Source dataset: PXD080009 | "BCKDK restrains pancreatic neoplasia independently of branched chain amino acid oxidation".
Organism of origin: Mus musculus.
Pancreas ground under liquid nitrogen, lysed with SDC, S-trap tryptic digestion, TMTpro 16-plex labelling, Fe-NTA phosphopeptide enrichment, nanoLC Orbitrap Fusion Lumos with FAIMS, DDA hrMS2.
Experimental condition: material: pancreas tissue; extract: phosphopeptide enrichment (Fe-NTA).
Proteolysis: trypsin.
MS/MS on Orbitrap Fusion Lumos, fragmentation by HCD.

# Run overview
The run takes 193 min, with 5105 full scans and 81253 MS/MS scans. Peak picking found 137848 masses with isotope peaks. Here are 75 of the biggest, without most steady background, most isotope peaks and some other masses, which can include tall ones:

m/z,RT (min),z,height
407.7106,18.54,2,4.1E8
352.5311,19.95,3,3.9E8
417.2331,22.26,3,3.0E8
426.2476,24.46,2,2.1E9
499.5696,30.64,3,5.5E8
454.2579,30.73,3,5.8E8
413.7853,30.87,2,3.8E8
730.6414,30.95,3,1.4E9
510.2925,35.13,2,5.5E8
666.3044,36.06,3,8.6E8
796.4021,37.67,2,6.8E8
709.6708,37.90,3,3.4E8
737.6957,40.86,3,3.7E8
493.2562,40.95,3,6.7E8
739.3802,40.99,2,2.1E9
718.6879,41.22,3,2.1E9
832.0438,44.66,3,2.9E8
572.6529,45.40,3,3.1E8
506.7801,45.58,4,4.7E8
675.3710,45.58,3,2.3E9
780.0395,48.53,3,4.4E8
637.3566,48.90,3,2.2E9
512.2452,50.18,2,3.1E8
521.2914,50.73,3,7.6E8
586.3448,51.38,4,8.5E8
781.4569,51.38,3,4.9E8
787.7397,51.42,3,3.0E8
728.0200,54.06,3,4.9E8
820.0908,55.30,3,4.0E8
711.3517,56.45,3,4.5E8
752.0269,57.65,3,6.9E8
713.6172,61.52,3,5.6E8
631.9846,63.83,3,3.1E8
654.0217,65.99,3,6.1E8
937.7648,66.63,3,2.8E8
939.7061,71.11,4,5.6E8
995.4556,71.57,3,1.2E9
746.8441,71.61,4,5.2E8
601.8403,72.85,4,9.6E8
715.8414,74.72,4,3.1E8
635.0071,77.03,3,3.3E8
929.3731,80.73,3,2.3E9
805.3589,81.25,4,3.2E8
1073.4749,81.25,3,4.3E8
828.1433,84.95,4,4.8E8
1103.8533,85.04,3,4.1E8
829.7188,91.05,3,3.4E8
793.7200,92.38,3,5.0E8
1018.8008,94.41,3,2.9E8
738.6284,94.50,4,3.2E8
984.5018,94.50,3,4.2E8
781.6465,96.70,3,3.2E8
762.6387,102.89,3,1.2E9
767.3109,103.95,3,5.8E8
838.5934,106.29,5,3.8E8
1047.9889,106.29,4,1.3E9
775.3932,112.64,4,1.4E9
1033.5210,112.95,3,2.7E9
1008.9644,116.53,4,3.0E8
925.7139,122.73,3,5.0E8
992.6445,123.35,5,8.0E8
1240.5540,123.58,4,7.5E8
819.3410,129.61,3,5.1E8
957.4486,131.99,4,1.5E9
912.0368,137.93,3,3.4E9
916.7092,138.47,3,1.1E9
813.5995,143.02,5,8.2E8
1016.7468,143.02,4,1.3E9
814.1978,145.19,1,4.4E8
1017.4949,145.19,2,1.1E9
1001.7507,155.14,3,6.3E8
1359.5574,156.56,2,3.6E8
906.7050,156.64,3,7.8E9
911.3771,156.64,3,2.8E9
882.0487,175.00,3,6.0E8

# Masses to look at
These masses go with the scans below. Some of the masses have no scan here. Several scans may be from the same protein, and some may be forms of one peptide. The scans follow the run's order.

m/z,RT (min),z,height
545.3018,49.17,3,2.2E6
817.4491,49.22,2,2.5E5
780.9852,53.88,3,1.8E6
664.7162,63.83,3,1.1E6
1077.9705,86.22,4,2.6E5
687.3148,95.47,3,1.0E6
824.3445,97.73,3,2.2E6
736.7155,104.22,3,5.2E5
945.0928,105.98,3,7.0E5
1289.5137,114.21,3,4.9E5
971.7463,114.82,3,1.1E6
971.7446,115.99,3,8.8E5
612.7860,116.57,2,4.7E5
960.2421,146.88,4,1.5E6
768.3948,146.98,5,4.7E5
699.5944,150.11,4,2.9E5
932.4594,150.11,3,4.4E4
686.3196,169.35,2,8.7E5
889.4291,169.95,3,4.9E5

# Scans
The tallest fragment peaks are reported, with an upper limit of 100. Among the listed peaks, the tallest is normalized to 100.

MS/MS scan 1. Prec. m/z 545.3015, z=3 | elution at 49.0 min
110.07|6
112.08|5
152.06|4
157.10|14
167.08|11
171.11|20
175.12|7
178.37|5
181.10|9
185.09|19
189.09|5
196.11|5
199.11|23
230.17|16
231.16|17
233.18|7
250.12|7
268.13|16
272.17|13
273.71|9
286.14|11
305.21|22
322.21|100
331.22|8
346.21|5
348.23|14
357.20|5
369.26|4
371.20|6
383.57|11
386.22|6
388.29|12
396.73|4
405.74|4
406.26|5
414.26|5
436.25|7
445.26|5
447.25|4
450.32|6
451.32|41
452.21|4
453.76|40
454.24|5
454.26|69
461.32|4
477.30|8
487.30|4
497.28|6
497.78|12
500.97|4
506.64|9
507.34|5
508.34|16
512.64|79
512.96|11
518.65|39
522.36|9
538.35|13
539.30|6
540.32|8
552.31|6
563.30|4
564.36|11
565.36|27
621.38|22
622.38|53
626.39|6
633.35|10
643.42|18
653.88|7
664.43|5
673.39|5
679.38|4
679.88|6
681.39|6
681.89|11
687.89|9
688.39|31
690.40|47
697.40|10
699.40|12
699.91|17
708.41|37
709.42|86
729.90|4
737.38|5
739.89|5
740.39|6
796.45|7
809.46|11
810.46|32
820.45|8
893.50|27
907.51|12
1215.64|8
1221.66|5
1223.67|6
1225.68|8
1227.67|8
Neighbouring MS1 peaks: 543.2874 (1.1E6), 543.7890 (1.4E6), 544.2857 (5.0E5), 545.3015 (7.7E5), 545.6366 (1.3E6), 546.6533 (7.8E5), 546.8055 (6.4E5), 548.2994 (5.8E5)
Best hit: [TMTpro]-RLS[Phospho]PSGNSK[TMTpro] [99%]
Source protein: Aprataxin and PNK-like factor (Aplf, Q9D842)
Fragment ions: 451.32 y1 | 538.35 y2 | 709.42 y4 | 796.45 y5 | 893.50 y6 | 447.25 y6²⁺ | 461.32 b1 | 231.16 b1²⁺ | 371.20 b3²⁺ | 346.21 y4-H2O²⁺ | 643.42 b3-H3PO4 | 322.21 b3-H3PO4²⁺ | 820.45 b4-H2O | 414.26 b5-H3PO4²⁺ | 454.24 b5-H2O²⁺ | 512.64 precursor-H3PO4³⁺ | 539.30 precursor-H2O³⁺ | 305.21 tag ion

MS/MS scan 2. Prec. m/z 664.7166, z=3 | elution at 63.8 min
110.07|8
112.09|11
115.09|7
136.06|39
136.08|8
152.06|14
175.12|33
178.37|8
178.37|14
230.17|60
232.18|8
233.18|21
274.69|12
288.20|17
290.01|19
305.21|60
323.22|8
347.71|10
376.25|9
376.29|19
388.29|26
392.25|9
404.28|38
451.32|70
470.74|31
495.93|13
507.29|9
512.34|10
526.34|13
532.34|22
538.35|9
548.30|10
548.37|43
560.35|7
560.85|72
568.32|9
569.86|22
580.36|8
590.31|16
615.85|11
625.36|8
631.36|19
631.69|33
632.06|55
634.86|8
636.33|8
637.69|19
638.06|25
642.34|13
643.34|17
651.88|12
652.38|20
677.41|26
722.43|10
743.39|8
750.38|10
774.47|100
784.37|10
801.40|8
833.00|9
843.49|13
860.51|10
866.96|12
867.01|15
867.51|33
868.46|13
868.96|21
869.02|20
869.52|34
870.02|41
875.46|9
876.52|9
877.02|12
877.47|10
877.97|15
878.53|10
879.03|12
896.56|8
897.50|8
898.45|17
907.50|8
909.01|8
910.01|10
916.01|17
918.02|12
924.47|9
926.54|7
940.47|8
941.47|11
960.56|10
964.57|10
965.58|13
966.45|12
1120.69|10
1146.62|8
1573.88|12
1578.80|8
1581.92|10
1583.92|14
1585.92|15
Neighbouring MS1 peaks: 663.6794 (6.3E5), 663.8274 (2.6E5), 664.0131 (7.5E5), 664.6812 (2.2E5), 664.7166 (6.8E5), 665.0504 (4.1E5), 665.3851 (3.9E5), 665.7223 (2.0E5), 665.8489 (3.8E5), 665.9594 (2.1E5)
Best hit: [TMTpro]-VQSK[TMTpro]S[Phospho]PPEK[TMTpro] [98%]
Source protein: Aprataxin and PNK-like factor (Aplf, Q9D842)
Fragment ions: 451.32 y1 | 580.36 y2 | 677.41 y3 | 774.47 y4 | 941.47 y5 | 404.28 b1 | 532.34 b2 | 526.34 b4²⁺ | 843.49 y5-H3PO4 | 1120.69 b5-H3PO4 | 560.85 b5-H3PO4²⁺ | 722.43 b8-H3PO4²⁺ | 376.29 a1 | 632.06 precursor-H3PO4³⁺ | 305.21 tag ion

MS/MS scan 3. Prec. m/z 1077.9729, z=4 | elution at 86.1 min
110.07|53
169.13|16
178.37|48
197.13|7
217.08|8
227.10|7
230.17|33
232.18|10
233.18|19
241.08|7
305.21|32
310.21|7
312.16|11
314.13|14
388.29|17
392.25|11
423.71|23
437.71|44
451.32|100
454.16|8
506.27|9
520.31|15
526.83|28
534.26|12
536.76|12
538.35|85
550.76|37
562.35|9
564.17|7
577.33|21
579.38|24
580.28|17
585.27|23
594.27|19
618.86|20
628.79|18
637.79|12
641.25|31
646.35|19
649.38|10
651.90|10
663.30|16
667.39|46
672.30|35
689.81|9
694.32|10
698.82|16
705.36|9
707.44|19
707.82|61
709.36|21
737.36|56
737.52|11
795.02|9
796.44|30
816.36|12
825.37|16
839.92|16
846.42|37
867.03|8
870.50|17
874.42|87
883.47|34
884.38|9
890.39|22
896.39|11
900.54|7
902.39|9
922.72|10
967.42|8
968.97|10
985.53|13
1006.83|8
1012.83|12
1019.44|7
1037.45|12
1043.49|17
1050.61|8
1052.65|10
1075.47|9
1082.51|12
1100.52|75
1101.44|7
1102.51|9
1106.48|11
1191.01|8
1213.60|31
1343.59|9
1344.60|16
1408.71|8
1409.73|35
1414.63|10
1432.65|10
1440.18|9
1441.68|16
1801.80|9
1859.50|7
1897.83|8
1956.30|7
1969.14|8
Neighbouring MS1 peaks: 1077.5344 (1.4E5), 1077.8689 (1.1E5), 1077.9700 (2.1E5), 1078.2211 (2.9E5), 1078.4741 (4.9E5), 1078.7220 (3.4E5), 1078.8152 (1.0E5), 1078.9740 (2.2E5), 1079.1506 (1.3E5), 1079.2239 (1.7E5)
Best hit: [TMTpro]-SQGC[Carbamidomethyl]HPES[Phospho]SSAPSS[Phospho]PDALHTDTADPVLGC[Carbamidomethyl]SEESK[TMTpro] [20%] / [TMTpro]-SQGC[Carbamidomethyl]HPESSS[Phospho]APSS[Phospho]PDALHTDTADPVLGC[Carbamidomethyl]SEESK[TMTpro] [20%] / [TMTpro]-SQGC[Carbamidomethyl]HPESS[Phospho]SAPSS[Phospho]PDALHTDTADPVLGC[Carbamidomethyl]SEESK[TMTpro] [15%] / [TMTpro]-SQGC[Carbamidomethyl]HPES[Phospho]SSAPSSPDALHT[Phospho]DTADPVLGC[Carbamidomethyl]SEESK[TMTpro] [5%] / another sequence or form [40%]
The doubt is over which residue is modified.
Source protein: Aprataxin and PNK-like factor (Aplf, Q9D842), if the peptide is right
Fragment ions under the best match: 451.32 y1 | 538.35 y2 | 667.39 y3 | 796.44 y4 | 883.47 y5 | 1043.49 y6 | 1213.60 y8 | 1409.73 y10 | 705.36 y10²⁺ | 392.25 b1 | 520.31 b2 | 577.33 b3 | 737.36 b4 | 874.42 b5 | 437.71 b5²⁺ | 1100.52 b7 | 550.76 b7²⁺ | 649.38 y3-H2O | 839.92 y13-H2O²⁺ | 1082.51 b7-H2O | 585.27 b8-H3PO4²⁺ | 628.79 b9-H3PO4²⁺ | 1343.59 b10-H3PO4 | 672.30 b10-H3PO4²⁺ | 1414.63 b11-H3PO4 | 707.82 b11-H3PO4²⁺ | 709.36 a4 | 846.42 a5 | 169.13 int(PV-CO) | 197.13 int(PV) | 217.08 int(TD) | 227.10 int(PE) | 310.21 int(PVL) | 312.16 int(DPV) | 534.26 int(PDALH) | 564.17 int(PSS[Phospho]PD) | 110.07 Imm-H | 305.21 tag ion

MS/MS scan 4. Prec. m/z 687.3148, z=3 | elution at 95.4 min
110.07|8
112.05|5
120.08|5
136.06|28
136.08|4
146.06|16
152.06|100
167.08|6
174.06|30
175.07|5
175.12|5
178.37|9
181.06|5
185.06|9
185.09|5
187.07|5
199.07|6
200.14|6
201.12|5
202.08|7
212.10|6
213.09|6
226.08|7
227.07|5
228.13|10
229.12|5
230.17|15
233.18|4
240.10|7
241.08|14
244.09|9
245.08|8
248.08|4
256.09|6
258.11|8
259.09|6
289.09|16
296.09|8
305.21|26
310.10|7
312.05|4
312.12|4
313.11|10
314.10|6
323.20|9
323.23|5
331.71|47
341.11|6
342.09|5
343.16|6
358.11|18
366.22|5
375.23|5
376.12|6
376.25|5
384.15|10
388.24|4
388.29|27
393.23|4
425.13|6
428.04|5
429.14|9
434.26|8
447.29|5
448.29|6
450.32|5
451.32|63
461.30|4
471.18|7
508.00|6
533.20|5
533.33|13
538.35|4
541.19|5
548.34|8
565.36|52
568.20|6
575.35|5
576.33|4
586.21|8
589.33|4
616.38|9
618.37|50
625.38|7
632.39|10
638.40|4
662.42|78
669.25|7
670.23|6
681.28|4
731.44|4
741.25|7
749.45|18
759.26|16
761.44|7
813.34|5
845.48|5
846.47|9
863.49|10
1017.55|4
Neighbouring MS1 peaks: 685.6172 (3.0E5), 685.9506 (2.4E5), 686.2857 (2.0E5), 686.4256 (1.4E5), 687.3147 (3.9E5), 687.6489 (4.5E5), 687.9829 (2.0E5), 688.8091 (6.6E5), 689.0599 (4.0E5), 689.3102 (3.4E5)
Best hit: [Acetyl]-MDSAS[Phospho]QDINLNSPNK[TMTpro] [80%] / [Acetyl]-MDS[Phospho]ASQDINLNSPNK[TMTpro] [20%]
The doubt is over which residue is modified.
Source protein: Tumor protein D54 (Tpd52l2, Q9CYZ2)
Fragment ions under the best match: 451.32 y1 | 565.36 y2 | 662.42 y3 | 331.71 y3²⁺ | 749.45 y4 | 375.23 y4²⁺ | 863.49 y5 | 174.06 b1 | 289.09 b2 | 376.12 b3 | 548.34 y2-NH3 | 323.20 y3-NH3²⁺ | 731.44 y4-H2O | 366.22 y4-H2O²⁺ | 845.48 y5-H2O | 846.47 y5-NH3 | 358.11 b3-H2O | 429.14 b4-H2O | 759.26 b7-H3PO4 | 146.06 a1 | 343.16 int(DIN) | 305.21 tag ion

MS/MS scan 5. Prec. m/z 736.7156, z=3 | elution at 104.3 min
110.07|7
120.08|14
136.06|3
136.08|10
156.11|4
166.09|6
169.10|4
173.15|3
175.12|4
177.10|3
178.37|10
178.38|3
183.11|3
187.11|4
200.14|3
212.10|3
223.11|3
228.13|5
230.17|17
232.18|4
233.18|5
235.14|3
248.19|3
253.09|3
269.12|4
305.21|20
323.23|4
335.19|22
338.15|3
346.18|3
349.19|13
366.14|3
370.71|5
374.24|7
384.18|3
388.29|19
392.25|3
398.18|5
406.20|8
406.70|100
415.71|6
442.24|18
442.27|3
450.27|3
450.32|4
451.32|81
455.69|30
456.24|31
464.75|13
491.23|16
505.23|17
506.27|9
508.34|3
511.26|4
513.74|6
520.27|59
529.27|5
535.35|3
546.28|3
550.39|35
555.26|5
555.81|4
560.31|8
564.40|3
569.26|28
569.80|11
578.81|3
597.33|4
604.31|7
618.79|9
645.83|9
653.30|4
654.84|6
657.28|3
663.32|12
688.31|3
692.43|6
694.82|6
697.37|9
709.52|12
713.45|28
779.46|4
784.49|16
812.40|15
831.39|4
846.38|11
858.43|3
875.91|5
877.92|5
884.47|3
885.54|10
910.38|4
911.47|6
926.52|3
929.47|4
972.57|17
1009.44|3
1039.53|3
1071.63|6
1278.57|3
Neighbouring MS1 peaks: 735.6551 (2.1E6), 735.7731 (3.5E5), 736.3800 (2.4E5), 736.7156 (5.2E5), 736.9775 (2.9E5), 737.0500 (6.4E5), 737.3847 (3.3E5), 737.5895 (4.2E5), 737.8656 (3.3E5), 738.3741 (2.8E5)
Best hit: [TMTpro]-S[Phospho]WHDVQVSTAYVK[TMTpro] [99%]
Source protein: Tumor protein D54 (Tpd52l2, Q9CYZ2)
Fragment ions: 451.32 y1 | 550.39 y2 | 713.45 y3 | 784.49 y4 | 885.54 y5 | 972.57 y6 | 1071.63 y7 | 398.18 b3²⁺ | 910.38 b4 | 455.69 b4²⁺ | 1009.44 b5 | 505.23 b5²⁺ | 569.26 b6²⁺ | 618.79 b7²⁺ | 560.31 b2-H3PO4 | 697.37 b3-H3PO4 | 349.19 b3-H3PO4²⁺ | 812.40 b4-H3PO4 | 406.70 b4-H3PO4²⁺ | 911.47 b5-H3PO4 | 456.24 b5-H3PO4²⁺ | 1039.53 b6-H3PO4 | 520.27 b6-H3PO4²⁺ | 569.80 b7-H3PO4²⁺ | 653.30 b8-H2O²⁺ | 169.10 int(VS-H2O) | 187.11 int(VS) | 200.14 int(VQ-CO) | 228.13 int(VQ) | 253.09 int(HD) | 110.07 Imm-H | 136.08 Imm-Y | 305.21 tag ion

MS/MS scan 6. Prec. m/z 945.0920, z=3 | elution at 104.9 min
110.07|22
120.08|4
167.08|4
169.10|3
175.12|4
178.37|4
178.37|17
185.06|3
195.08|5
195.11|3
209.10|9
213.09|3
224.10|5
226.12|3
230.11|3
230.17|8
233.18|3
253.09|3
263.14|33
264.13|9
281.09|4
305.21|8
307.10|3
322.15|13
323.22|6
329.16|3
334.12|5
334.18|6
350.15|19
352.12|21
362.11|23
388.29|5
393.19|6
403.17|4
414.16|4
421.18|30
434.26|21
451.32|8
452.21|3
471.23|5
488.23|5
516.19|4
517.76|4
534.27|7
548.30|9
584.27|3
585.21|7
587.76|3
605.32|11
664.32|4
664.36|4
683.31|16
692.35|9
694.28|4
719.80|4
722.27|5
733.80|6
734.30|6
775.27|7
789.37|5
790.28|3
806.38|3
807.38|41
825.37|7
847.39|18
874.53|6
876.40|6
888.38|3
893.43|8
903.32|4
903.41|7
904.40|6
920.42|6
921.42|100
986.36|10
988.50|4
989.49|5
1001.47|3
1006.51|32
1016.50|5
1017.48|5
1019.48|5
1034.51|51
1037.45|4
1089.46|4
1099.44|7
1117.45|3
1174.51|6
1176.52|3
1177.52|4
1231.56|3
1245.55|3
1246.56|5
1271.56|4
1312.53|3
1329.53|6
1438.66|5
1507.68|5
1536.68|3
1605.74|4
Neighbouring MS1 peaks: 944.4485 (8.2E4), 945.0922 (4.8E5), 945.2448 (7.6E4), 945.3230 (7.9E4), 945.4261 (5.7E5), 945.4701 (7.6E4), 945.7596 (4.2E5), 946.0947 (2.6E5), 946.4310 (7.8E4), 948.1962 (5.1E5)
Best hit: [TMTpro]-ENGSDNLPPS[Phospho]PGSGDQTLPDHAPF [90%] / [TMTpro]-ENGSDNLPPSPGSGDQT[Phospho]LPDHAPF [10%]
The doubt is over which residue is modified.
Source protein: Tumor protein D54 (Tpd52l2, Q9CYZ2)
Fragment ions under the best match: 263.14 y2 | 334.18 y3 | 471.23 y4 | 683.31 y6 | 1438.66 y14 | 434.26 b1 | 548.30 b2 | 605.32 b3 | 692.35 b4 | 807.38 b5 | 921.42 b6 | 1034.51 b7 | 1507.68 y15-H3PO4 | 789.37 b5-H2O | 903.41 b6-H2O | 904.40 b6-NH3 | 1016.50 b7-H2O | 1017.48 b7-NH3 | 664.36 a4 | 893.43 a6 | 1006.51 a7 | 169.10 int(AP) | 195.11 int(PP) | 209.10 int(HA) | 213.09 int(PD) | 230.11 int(QT) | 253.09 int(DH) | 350.15 int(PDH) | 362.11 int(PPS[Phospho]) | 414.16 int(PGSGD) | 421.18 int(PDHA) | 516.19 int(PPS[Phospho]PG) | 110.07 Imm-H | 120.08 Imm-F | 305.21 tag ion

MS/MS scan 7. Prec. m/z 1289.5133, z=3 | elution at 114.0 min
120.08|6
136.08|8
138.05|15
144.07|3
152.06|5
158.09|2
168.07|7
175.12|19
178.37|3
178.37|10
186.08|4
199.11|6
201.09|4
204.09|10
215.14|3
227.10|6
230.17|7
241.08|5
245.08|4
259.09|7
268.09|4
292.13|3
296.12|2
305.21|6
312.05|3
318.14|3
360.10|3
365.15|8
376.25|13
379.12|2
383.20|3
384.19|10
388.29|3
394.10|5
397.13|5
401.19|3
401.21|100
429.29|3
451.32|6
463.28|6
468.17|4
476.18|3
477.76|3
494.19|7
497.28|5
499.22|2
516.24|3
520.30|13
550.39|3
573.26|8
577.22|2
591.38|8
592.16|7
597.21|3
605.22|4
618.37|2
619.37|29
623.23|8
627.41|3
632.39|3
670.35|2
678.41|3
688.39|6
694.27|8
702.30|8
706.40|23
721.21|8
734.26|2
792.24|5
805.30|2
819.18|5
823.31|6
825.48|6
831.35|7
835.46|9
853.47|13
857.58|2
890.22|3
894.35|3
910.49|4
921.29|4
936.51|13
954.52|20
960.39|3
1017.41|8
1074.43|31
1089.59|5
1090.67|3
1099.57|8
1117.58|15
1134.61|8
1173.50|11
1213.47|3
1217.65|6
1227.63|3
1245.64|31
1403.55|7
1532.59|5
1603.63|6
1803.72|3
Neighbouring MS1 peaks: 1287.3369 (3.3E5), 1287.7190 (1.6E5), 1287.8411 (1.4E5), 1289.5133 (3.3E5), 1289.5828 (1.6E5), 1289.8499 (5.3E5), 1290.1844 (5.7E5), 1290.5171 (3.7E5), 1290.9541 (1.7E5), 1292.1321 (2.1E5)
Best hit: [TMTpro]-ASGVSFTYQPES[Phospho]S[Phospho]EEAEAEDDVGGEEEGDPER [99%]
Source protein: Glutamate rich 1 (Erich1, E9PY43)
Fragment ions: 175.12 y1 | 401.21 y3 | 516.24 y4 | 573.26 y5 | 702.30 y6 | 831.35 y7 | 960.39 y8 | 1017.41 y9 | 1074.43 y10 | 1173.50 y11 | 1403.55 y13 | 1532.59 y14 | 1603.63 y15 | 1803.72 y17 | 376.25 b1 | 463.28 b2 | 520.30 b3 | 619.37 b4 | 706.40 b5 | 853.47 b6 | 954.52 b7 | 1117.58 b8 | 1245.64 b9 | 158.09 y1-NH3 | 383.20 y3-H2O | 384.19 y3-NH3 | 499.22 y4-NH3 | 688.39 b5-H2O | 835.46 b6-H2O | 936.51 b7-H2O | 1099.57 b8-H2O | 1227.63 b9-H2O | 591.38 a4 | 678.41 a5 | 825.48 a6 | 1089.59 a8 | 1217.65 a9 | 199.11 int(PE-CO) | 201.09 int(EA) | 227.10 int(PE) | 241.08 int(EE-H2O) | 245.08 int(ED) | 259.09 int(EE) | 292.13 int(YQ) | 360.10 int(EDD) | 394.10 int(PES[Phospho]) | 819.18 int(PES[Phospho]S[Phospho]EE) | 120.08 Imm-F | 136.08 Imm-Y | 305.21 tag ion

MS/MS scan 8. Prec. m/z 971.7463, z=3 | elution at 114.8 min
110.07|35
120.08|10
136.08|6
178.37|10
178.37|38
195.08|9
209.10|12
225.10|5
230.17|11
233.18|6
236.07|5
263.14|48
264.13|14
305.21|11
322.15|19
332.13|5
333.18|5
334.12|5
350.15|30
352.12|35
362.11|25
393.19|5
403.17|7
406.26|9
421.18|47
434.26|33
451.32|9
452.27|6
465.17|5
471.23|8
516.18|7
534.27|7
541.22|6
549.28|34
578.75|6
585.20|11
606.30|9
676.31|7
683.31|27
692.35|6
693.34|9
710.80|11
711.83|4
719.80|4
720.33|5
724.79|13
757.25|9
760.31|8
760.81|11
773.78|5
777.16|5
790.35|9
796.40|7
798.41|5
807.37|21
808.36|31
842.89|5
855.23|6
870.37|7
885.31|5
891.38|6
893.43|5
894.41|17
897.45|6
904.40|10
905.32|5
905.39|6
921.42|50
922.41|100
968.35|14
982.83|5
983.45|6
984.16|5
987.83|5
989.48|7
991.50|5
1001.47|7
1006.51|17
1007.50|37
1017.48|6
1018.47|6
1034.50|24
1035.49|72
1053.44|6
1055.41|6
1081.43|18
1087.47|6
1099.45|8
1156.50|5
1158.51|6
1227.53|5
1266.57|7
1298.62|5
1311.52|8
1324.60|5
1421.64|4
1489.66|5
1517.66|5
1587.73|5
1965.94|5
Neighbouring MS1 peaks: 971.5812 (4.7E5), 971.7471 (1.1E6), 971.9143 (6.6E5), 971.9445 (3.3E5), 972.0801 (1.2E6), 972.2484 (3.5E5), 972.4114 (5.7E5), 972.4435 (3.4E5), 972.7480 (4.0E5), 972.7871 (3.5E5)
Relative to scan 6, the neutral mass is about 79.96 Da heavier. Shared peaks include scan 6's b1, b4, b5, b6, b7, y2, y4 and y6.
Best hit: [TMTpro]-ENGSDNLPPS[Phospho]PGS[Phospho]GDQTLPDHAPF [75%] / [TMTpro]-ENGSDNLPPS[Phospho]PGSGDQT[Phospho]LPDHAPF [10%]
The doubt is over which residue is modified.
Source protein: Tumor protein D54 (Tpd52l2, Q9CYZ2)
Fragment ions under the best match: 263.14 y2 | 471.23 y4 | 683.31 y6 | 796.40 y7 | 897.45 y8 | 434.26 b1 | 692.35 b4 | 807.37 b5 | 921.42 b6 | 1034.50 b7 | 1007.50 y9-H2O | 1266.57 y12-H3PO4 | 891.38 y17-H3PO4²⁺ | 790.35 b5-NH3 | 904.40 b6-NH3 | 1017.48 b7-NH3 | 406.26 a1 | 893.43 a6 | 1006.51 a7 | 350.15 int(PDH) | 362.11 int(PPS[Phospho]) | 421.18 int(PDHA) | 516.18 int(PPS[Phospho]PG) | 110.07 Imm-H | 120.08 Imm-F | 305.21 tag ion

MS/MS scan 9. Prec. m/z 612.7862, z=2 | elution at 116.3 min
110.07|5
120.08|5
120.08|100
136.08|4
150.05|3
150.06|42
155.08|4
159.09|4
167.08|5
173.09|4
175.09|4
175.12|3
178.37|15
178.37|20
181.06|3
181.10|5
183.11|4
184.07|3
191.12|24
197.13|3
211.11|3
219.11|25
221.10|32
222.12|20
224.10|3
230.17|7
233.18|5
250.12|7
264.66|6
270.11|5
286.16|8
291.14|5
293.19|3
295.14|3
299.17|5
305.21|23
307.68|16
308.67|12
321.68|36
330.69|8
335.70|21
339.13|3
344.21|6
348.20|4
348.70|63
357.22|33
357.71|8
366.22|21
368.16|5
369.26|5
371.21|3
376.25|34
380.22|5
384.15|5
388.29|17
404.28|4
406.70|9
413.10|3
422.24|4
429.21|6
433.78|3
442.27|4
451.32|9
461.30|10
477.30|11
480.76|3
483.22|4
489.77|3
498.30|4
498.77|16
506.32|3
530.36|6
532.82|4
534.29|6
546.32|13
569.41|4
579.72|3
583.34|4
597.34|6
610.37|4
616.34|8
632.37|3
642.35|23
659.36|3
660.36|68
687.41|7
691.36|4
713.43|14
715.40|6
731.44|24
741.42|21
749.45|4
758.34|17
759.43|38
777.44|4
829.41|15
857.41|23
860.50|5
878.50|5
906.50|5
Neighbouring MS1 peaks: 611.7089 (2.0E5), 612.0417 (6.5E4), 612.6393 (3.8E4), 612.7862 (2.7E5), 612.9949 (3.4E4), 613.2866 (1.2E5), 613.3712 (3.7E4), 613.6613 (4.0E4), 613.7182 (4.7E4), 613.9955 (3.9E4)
Best hit: [TMTpro]-ATS[Phospho]NVFAM [99%]
Source protein: Myosin, light chain 12A, regulatory, non-sarcomeric (Myl12a, Q6ZWQ9) (or a close relative)
Fragment ions: 150.06 y1 | 221.10 y2 | 368.16 y3 | 376.25 b1 | 477.30 b2 | 758.34 b4 | 857.41 b5 | 546.32 b3-H3PO4 | 660.36 b4-H3PO4 | 759.43 b5-H3PO4 | 906.50 b6-H3PO4 | 829.41 a5 | 120.08 Imm-F | 305.21 tag ion

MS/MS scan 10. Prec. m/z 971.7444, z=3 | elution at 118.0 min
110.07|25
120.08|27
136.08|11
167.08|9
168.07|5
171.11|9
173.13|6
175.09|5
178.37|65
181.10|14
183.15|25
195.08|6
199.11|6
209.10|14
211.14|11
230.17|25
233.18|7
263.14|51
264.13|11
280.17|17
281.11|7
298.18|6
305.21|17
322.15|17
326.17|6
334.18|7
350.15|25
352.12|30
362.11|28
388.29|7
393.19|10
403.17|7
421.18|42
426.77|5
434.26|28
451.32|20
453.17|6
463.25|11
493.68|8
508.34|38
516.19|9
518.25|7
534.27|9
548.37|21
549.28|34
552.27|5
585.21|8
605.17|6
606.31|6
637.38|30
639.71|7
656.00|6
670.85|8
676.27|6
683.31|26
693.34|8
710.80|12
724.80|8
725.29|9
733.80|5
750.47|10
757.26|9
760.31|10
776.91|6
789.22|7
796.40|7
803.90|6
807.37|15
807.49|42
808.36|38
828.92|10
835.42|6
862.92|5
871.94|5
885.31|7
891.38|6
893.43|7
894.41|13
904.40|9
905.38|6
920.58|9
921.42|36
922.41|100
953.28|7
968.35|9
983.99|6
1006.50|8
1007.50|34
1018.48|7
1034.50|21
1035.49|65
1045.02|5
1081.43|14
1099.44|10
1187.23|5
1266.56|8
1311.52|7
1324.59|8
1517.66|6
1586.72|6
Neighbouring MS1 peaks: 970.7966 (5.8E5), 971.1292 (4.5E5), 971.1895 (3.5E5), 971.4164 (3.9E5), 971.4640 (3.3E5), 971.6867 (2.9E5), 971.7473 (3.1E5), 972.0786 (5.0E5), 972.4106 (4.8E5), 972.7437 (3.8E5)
Best hit: [TMTpro]-ENGSDNLPPS[Phospho]PGSGDQT[Phospho]LPDHAPF [50%] / [TMTpro]-ENGSDNLPPS[Phospho]PGS[Phospho]GDQTLPDHAPF [35%] / another sequence or form [15%]
The doubt is over which residue is modified.
Source protein: Tumor protein D54 (Tpd52l2, Q9CYZ2)
Fragment ions under the best match: 263.14 y2 | 334.18 y3 | 683.31 y6 | 796.40 y7 | 434.26 b1 | 807.37 b5 | 921.42 b6 | 1034.50 b7 | 1007.50 y9-H3PO4 | 1266.56 y12-H3PO4 | 891.38 y17-H3PO4²⁺ | 904.40 b6-NH3 | 893.43 a6 | 1006.50 a7 | 326.17 int(LPD) | 350.15 int(PDH) | 362.11 int(PPS[Phospho]) | 421.18 int(PDHA) | 516.19 int(PPS[Phospho]PG) | 110.07 Imm-H | 120.08 Imm-F | 305.21 tag ion

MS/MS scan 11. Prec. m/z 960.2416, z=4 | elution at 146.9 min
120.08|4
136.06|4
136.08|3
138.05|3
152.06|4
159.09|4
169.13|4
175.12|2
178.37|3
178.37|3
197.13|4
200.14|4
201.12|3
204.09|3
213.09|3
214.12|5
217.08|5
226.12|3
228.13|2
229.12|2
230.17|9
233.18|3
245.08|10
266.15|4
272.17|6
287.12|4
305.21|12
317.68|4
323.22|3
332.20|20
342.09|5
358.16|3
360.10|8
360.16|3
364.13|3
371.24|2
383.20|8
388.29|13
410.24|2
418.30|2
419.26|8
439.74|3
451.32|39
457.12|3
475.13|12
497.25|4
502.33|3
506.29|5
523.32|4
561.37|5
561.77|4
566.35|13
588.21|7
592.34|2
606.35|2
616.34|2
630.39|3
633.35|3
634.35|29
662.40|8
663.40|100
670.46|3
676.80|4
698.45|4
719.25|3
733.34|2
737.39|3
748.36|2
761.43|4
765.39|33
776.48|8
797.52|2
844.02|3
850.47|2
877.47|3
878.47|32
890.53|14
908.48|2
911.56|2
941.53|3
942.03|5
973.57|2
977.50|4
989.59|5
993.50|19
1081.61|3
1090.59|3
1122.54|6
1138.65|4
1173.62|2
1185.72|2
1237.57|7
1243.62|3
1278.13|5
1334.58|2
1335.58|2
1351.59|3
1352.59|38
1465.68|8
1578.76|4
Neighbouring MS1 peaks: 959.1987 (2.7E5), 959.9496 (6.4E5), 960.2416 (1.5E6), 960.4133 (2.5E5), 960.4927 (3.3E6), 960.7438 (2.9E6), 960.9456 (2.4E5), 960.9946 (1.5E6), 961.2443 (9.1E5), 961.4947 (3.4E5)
Best hit: [TMTpro]-NSQMLDEDDILSEMQK[TMTpro]S[Phospho]PVVNLPDK[TMTpro] [99%]
Source protein: Aprataxin and PNK-like factor (Aplf, Q9D842)
Fragment ions: 451.32 y1 | 566.35 y2 | 663.40 y3 | 332.20 y3²⁺ | 776.48 y4 | 890.53 y5 | 989.59 y6 | 1185.72 y8 | 419.26 b1 | 506.29 b2 | 634.35 b3 | 765.39 b4 | 878.47 b5 | 993.50 b6 | 1122.54 b7 | 1237.57 b8 | 1352.59 b9 | 1465.68 b10 | 1578.76 b11 | 1243.62 b16²⁺ | 844.02 y10-H3PO4²⁺ | 973.57 y12-H3PO4²⁺ | 1081.61 y14-H3PO4²⁺ | 616.34 b3-H2O | 748.36 b4-NH3 | 1334.58 b9-H2O | 1335.58 b9-NH3 | 1278.13 b17-H3PO4²⁺ | 606.35 a3 | 737.39 a4 | 850.47 a5 | 169.13 int(PV-CO) | 197.13 int(PV) | 200.14 int(NL-CO) | 201.12 int(LS) | 213.09 int(PD) | 214.12 int(VN) | 217.08 int(SE) | 228.13 int(NL) | 229.12 int(LD) | 245.08 int(DE) | 342.09 int(DED-H2O) | 358.16 int(LDE) | 360.10 int(DED) | 360.16 int(MLD) | 364.13 int(S[Phospho]PV) | 410.24 int(PVVN) | 475.13 int(DEDD) | 523.32 int(PVVNL) | 561.37 int(QK[TMTpro]) | 305.21 tag ion

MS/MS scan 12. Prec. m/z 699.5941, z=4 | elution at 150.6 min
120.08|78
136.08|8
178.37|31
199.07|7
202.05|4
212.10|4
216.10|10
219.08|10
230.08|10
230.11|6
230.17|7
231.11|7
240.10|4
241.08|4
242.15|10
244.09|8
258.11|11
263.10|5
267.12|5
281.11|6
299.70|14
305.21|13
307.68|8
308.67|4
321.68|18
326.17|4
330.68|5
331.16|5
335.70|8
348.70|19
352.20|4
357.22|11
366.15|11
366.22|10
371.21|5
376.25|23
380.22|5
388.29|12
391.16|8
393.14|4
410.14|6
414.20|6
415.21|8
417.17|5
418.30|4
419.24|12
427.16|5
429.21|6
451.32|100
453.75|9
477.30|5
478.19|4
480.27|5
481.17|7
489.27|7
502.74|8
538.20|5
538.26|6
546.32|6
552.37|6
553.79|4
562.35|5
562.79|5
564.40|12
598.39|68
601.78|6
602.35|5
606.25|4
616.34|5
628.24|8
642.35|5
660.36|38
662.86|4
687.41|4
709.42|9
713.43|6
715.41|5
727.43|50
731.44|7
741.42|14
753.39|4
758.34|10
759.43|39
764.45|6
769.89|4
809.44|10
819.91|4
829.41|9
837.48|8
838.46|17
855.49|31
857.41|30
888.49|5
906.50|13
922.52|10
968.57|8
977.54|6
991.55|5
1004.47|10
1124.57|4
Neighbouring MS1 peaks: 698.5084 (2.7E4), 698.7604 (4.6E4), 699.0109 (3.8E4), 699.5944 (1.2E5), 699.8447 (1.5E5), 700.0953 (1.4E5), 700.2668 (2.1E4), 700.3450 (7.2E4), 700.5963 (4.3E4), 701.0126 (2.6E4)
Relative to scan 9, this peptide measures about 1570.79 Da heavier. The peaks in common include scan 9's b1, b2, b4 and b5.
Best hit: [TMTpro]-ATS[Phospho]NVFAM[Oxidation]FDQSQIQEFK[TMTpro] [95%]
Source protein: Myosin, light chain 12A, regulatory, non-sarcomeric (Myl12a, Q6ZWQ9) (or a close relative)
Fragment ions: 451.32 y1 | 598.39 y2 | 299.70 y2²⁺ | 727.43 y3 | 855.49 y4 | 968.57 y5 | 376.25 b1 | 477.30 b2 | 758.34 b4 | 857.41 b5 | 1004.47 b6 | 709.42 y3-H2O | 837.48 y4-H2O | 838.46 y4-NH3 | 419.24 y4-H2O²⁺ | 546.32 b3-H3PO4 | 660.36 b4-H3PO4 | 759.43 b5-H3PO4 | 906.50 b6-H3PO4 | 977.54 b7-H3PO4 | 1124.57 b8-H3PO4 | 829.41 a5 | 216.10 int(QS) | 219.08 int(AM[Oxidation]) | 230.11 int(QE-CO) | 240.10 int(QE-H2O) | 242.15 int(QI) | 244.09 int(DQ) | 258.11 int(QE) | 263.10 int(FD) | 366.15 int(FAM[Oxidation]) | 391.16 int(FDQ) | 410.14 int(M[Oxidation]FD) | 478.19 int(FDQS) | 481.17 int(AM[Oxidation]FD) | 538.20 int(M[Oxidation]FDQ) | 120.08 Imm-F | 305.21 tag ion

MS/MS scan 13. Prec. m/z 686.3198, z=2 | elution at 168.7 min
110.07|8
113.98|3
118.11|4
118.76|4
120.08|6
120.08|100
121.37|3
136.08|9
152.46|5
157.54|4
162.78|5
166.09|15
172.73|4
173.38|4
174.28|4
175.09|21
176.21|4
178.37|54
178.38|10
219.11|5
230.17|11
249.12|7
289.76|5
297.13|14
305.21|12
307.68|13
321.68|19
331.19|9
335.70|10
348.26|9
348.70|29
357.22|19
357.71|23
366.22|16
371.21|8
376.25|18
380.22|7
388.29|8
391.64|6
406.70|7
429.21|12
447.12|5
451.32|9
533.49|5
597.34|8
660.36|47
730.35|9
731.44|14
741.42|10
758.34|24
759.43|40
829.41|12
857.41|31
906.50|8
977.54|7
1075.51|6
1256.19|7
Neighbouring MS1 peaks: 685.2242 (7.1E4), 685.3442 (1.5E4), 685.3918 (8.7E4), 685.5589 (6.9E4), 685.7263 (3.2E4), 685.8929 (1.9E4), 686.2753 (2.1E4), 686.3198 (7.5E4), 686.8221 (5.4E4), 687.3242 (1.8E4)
Relative to scan 9, the neutral mass is about 147.07 Da heavier. The peaks in common include scan 9's b1, b4 and b5. Shifted by that mass: scan 9's y1 to 297.13 (y2 here).
Best hit: [TMTpro]-ATS[Phospho]NVFAMF [75%] / [TMTpro]-AT[Phospho]SNVFAMF [25%]
The doubt is over which residue is modified.
Source protein: Myosin, light chain 12A, regulatory, non-sarcomeric (Myl12a, Q6ZWQ9) (or a close relative)
Fragment ions under the best match: 166.09 y1 | 297.13 y2 | 376.25 b1 | 758.34 b4 | 857.41 b5 | 1075.51 b7 | 660.36 b4-H3PO4 | 759.43 b5-H3PO4 | 906.50 b6-H3PO4 | 977.54 b7-H3PO4 | 348.26 a1 | 730.35 a4 | 829.41 a5 | 219.11 int(FA) | 120.08 Imm-F | 305.21 tag ion

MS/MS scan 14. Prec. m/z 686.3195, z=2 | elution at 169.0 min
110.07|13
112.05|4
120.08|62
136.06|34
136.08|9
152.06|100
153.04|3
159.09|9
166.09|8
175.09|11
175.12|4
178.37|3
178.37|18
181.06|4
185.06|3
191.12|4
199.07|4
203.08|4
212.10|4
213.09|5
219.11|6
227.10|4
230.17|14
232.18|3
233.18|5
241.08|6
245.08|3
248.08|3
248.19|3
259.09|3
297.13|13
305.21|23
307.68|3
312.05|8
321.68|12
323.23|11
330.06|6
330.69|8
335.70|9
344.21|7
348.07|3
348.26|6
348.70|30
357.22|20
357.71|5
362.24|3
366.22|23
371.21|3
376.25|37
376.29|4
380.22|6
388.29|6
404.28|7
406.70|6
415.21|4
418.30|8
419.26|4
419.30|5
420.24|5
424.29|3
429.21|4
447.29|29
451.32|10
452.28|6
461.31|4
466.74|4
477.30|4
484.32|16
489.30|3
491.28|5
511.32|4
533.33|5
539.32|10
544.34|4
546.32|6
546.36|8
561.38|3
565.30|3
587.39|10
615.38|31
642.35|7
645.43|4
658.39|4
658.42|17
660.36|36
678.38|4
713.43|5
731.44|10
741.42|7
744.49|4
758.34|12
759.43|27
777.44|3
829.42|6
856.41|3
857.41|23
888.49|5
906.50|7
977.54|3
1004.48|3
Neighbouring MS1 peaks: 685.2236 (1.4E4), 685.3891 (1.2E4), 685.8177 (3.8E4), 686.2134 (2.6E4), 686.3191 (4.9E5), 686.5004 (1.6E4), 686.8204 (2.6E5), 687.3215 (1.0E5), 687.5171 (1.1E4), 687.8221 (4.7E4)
Compared with scan 9, this peptide measures about 147.07 Da heavier. The peaks in common include that scan's b1, b2, b4 and b5. Shifted by that mass: that scan's y1 to 297.13 (y2 here).
Best hit: [TMTpro]-ATS[Phospho]NVFAMF [99%]
Source protein: Myosin, light chain 12A, regulatory, non-sarcomeric (Myl12a, Q6ZWQ9) (or a close relative)
Fragment ions: 166.09 y1 | 297.13 y2 | 376.25 b1 | 477.30 b2 | 758.34 b4 | 857.41 b5 | 1004.48 b6 | 546.32 b3-H3PO4 | 660.36 b4-H3PO4 | 759.43 b5-H3PO4 | 906.50 b6-H3PO4 | 977.54 b7-H3PO4 | 348.26 a1 | 829.42 a5 | 120.08 Imm-F | 305.21 tag ion

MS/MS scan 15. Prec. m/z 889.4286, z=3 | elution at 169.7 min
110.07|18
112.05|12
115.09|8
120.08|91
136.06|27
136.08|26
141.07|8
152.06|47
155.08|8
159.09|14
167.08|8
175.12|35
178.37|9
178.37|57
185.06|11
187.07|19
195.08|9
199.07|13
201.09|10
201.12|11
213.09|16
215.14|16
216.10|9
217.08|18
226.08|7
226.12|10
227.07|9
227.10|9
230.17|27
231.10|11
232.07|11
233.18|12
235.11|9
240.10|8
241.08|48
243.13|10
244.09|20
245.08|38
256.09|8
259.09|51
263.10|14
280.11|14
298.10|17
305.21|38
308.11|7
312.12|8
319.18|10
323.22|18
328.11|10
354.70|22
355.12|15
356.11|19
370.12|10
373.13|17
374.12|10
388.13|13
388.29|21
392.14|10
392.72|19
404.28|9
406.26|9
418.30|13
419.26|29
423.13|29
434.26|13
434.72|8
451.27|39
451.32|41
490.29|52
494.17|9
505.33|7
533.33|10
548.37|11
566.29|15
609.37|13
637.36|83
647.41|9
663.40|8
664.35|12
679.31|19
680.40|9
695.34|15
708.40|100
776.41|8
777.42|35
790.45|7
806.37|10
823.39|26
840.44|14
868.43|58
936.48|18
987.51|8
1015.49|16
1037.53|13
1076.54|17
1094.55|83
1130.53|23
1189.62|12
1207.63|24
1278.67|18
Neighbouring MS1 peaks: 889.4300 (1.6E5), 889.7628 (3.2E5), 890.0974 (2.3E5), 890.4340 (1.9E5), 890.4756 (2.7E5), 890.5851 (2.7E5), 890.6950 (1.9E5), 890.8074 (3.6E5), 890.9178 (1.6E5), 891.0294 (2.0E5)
Best hit: [TMTpro]-NAFAC[Carbamidomethyl]FDEEAIGTIQEDYLR [99%]
Source protein: Myosin, light chain 12A, regulatory, non-sarcomeric (Myl12a, Q6ZWQ9)
Fragment ions: 175.12 y1 | 451.27 y3 | 566.29 y4 | 695.34 y5 | 823.39 y6 | 936.48 y7 | 1037.53 y8 | 1094.55 y9 | 1207.63 y10 | 1278.67 y11 | 419.26 b1 | 490.29 b2 | 637.36 b3 | 708.40 b4 | 868.43 b5 | 1015.49 b6 | 1130.53 b7 | 806.37 y6-NH3 | 1076.54 y9-H2O | 1189.62 y10-H2O | 609.37 a3 | 680.40 a4 | 840.44 a5 | 987.51 a6 | 201.09 int(EA) | 215.14 int(TI) | 217.08 int(DE-CO) | 227.07 int(DE-H2O) | 231.10 int(EE-CO) | 232.07 int(AC[Carbamidomethyl]) | 235.11 int(FD-CO) | 241.08 int(EE-H2O) | 245.08 int(DE) | 259.09 int(EE) | 263.10 int(FD) | 280.11 int(C[Carbamidomethyl]F-CO) | 308.11 int(C[Carbamidomethyl]F) | 355.12 int(QED-H2O) | 356.11 int(DEE-H2O) | 373.13 int(QED) | 374.12 int(DEE) | 392.14 int(FDE) | 423.13 int(C[Carbamidomethyl]FD) | 494.17 int(AC[Carbamidomethyl]FD) | 120.08 Imm-F | 136.08 Imm-Y | 305.21 tag ion

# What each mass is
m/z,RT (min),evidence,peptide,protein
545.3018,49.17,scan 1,[TMTpro]-RLS[Phospho]PSGNSK[TMTpro],Aplf
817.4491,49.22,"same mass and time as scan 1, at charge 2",[TMTpro]-RLS[Phospho]PSGNSK[TMTpro],Aplf
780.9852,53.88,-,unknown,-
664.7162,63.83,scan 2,[TMTpro]-VQSK[TMTpro]S[Phospho]PPEK[TMTpro],Aplf
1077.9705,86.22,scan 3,[TMTpro]-SQGC[Carbamidomethyl]HPES[Phospho]SSAPSS[Phospho]PDALHTDTADPVLGC[Carbamidomethyl]SEESK[TMTpro] (only a guess),"Aplf, if the peptide is right"
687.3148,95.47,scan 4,[Acetyl]-MDSAS[Phospho]QDINLNSPNK[TMTpro] (site uncertain),Tpd52l2
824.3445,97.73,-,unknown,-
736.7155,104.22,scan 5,[TMTpro]-S[Phospho]WHDVQVSTAYVK[TMTpro],Tpd52l2
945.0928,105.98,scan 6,[TMTpro]-ENGSDNLPPS[Phospho]PGSGDQTLPDHAPF (site uncertain),Tpd52l2
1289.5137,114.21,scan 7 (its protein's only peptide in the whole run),[TMTpro]-ASGVSFTYQPES[Phospho]S[Phospho]EEAEAEDDVGGEEEGDPER,Erich1 (rests on one peptide)
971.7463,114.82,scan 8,[TMTpro]-ENGSDNLPPS[Phospho]PGS[Phospho]GDQTLPDHAPF (site uncertain),Tpd52l2
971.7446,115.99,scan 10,[TMTpro]-ENGSDNLPPS[Phospho]PGSGDQT[Phospho]LPDHAPF (site uncertain),Tpd52l2
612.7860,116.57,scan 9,[TMTpro]-ATS[Phospho]NVFAM,Myl12a (or a close relative)
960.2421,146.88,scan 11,[TMTpro]-NSQMLDEDDILSEMQK[TMTpro]S[Phospho]PVVNLPDK[TMTpro],Aplf
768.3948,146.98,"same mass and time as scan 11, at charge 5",[TMTpro]-NSQMLDEDDILSEMQK[TMTpro]S[Phospho]PVVNLPDK[TMTpro],Aplf
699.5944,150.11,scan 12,[TMTpro]-ATS[Phospho]NVFAM[Oxidation]FDQSQIQEFK[TMTpro],Myl12a (or a close relative)
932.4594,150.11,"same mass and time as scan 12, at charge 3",[TMTpro]-ATS[Phospho]NVFAM[Oxidation]FDQSQIQEFK[TMTpro],Myl12a (or a close relative)
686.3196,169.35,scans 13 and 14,[TMTpro]-ATS[Phospho]NVFAMF,Myl12a (or a close relative)
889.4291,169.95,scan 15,[TMTpro]-NAFAC[Carbamidomethyl]FDEEAIGTIQEDYLR,Myl12a

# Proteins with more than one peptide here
- Scans 1, 2 and 11: 3 peptides of Aprataxin and PNK-like factor (Aplf, Q9D842). These scans cover residues 115-139, 236-244 and 326-334 of its 499 residues. Scan 3 may belong here too.
- Scans 4, 5, 6, 8 and 10: 3 peptides of Tumor protein D54 (Tpd52l2, Q9CYZ2). These scans cover residues 1-15, 96-108 and 197-220 of its 220 residues.
- Scans 9, 12, 13, 14 and 15: 4 peptides of Myosin, light chain 12A, regulatory, non-sarcomeric (Myl12a, Q6ZWQ9). These scans cover residues 18-35 and 105-124 of its 172 residues. 3 of the peptides could also come from a close relative.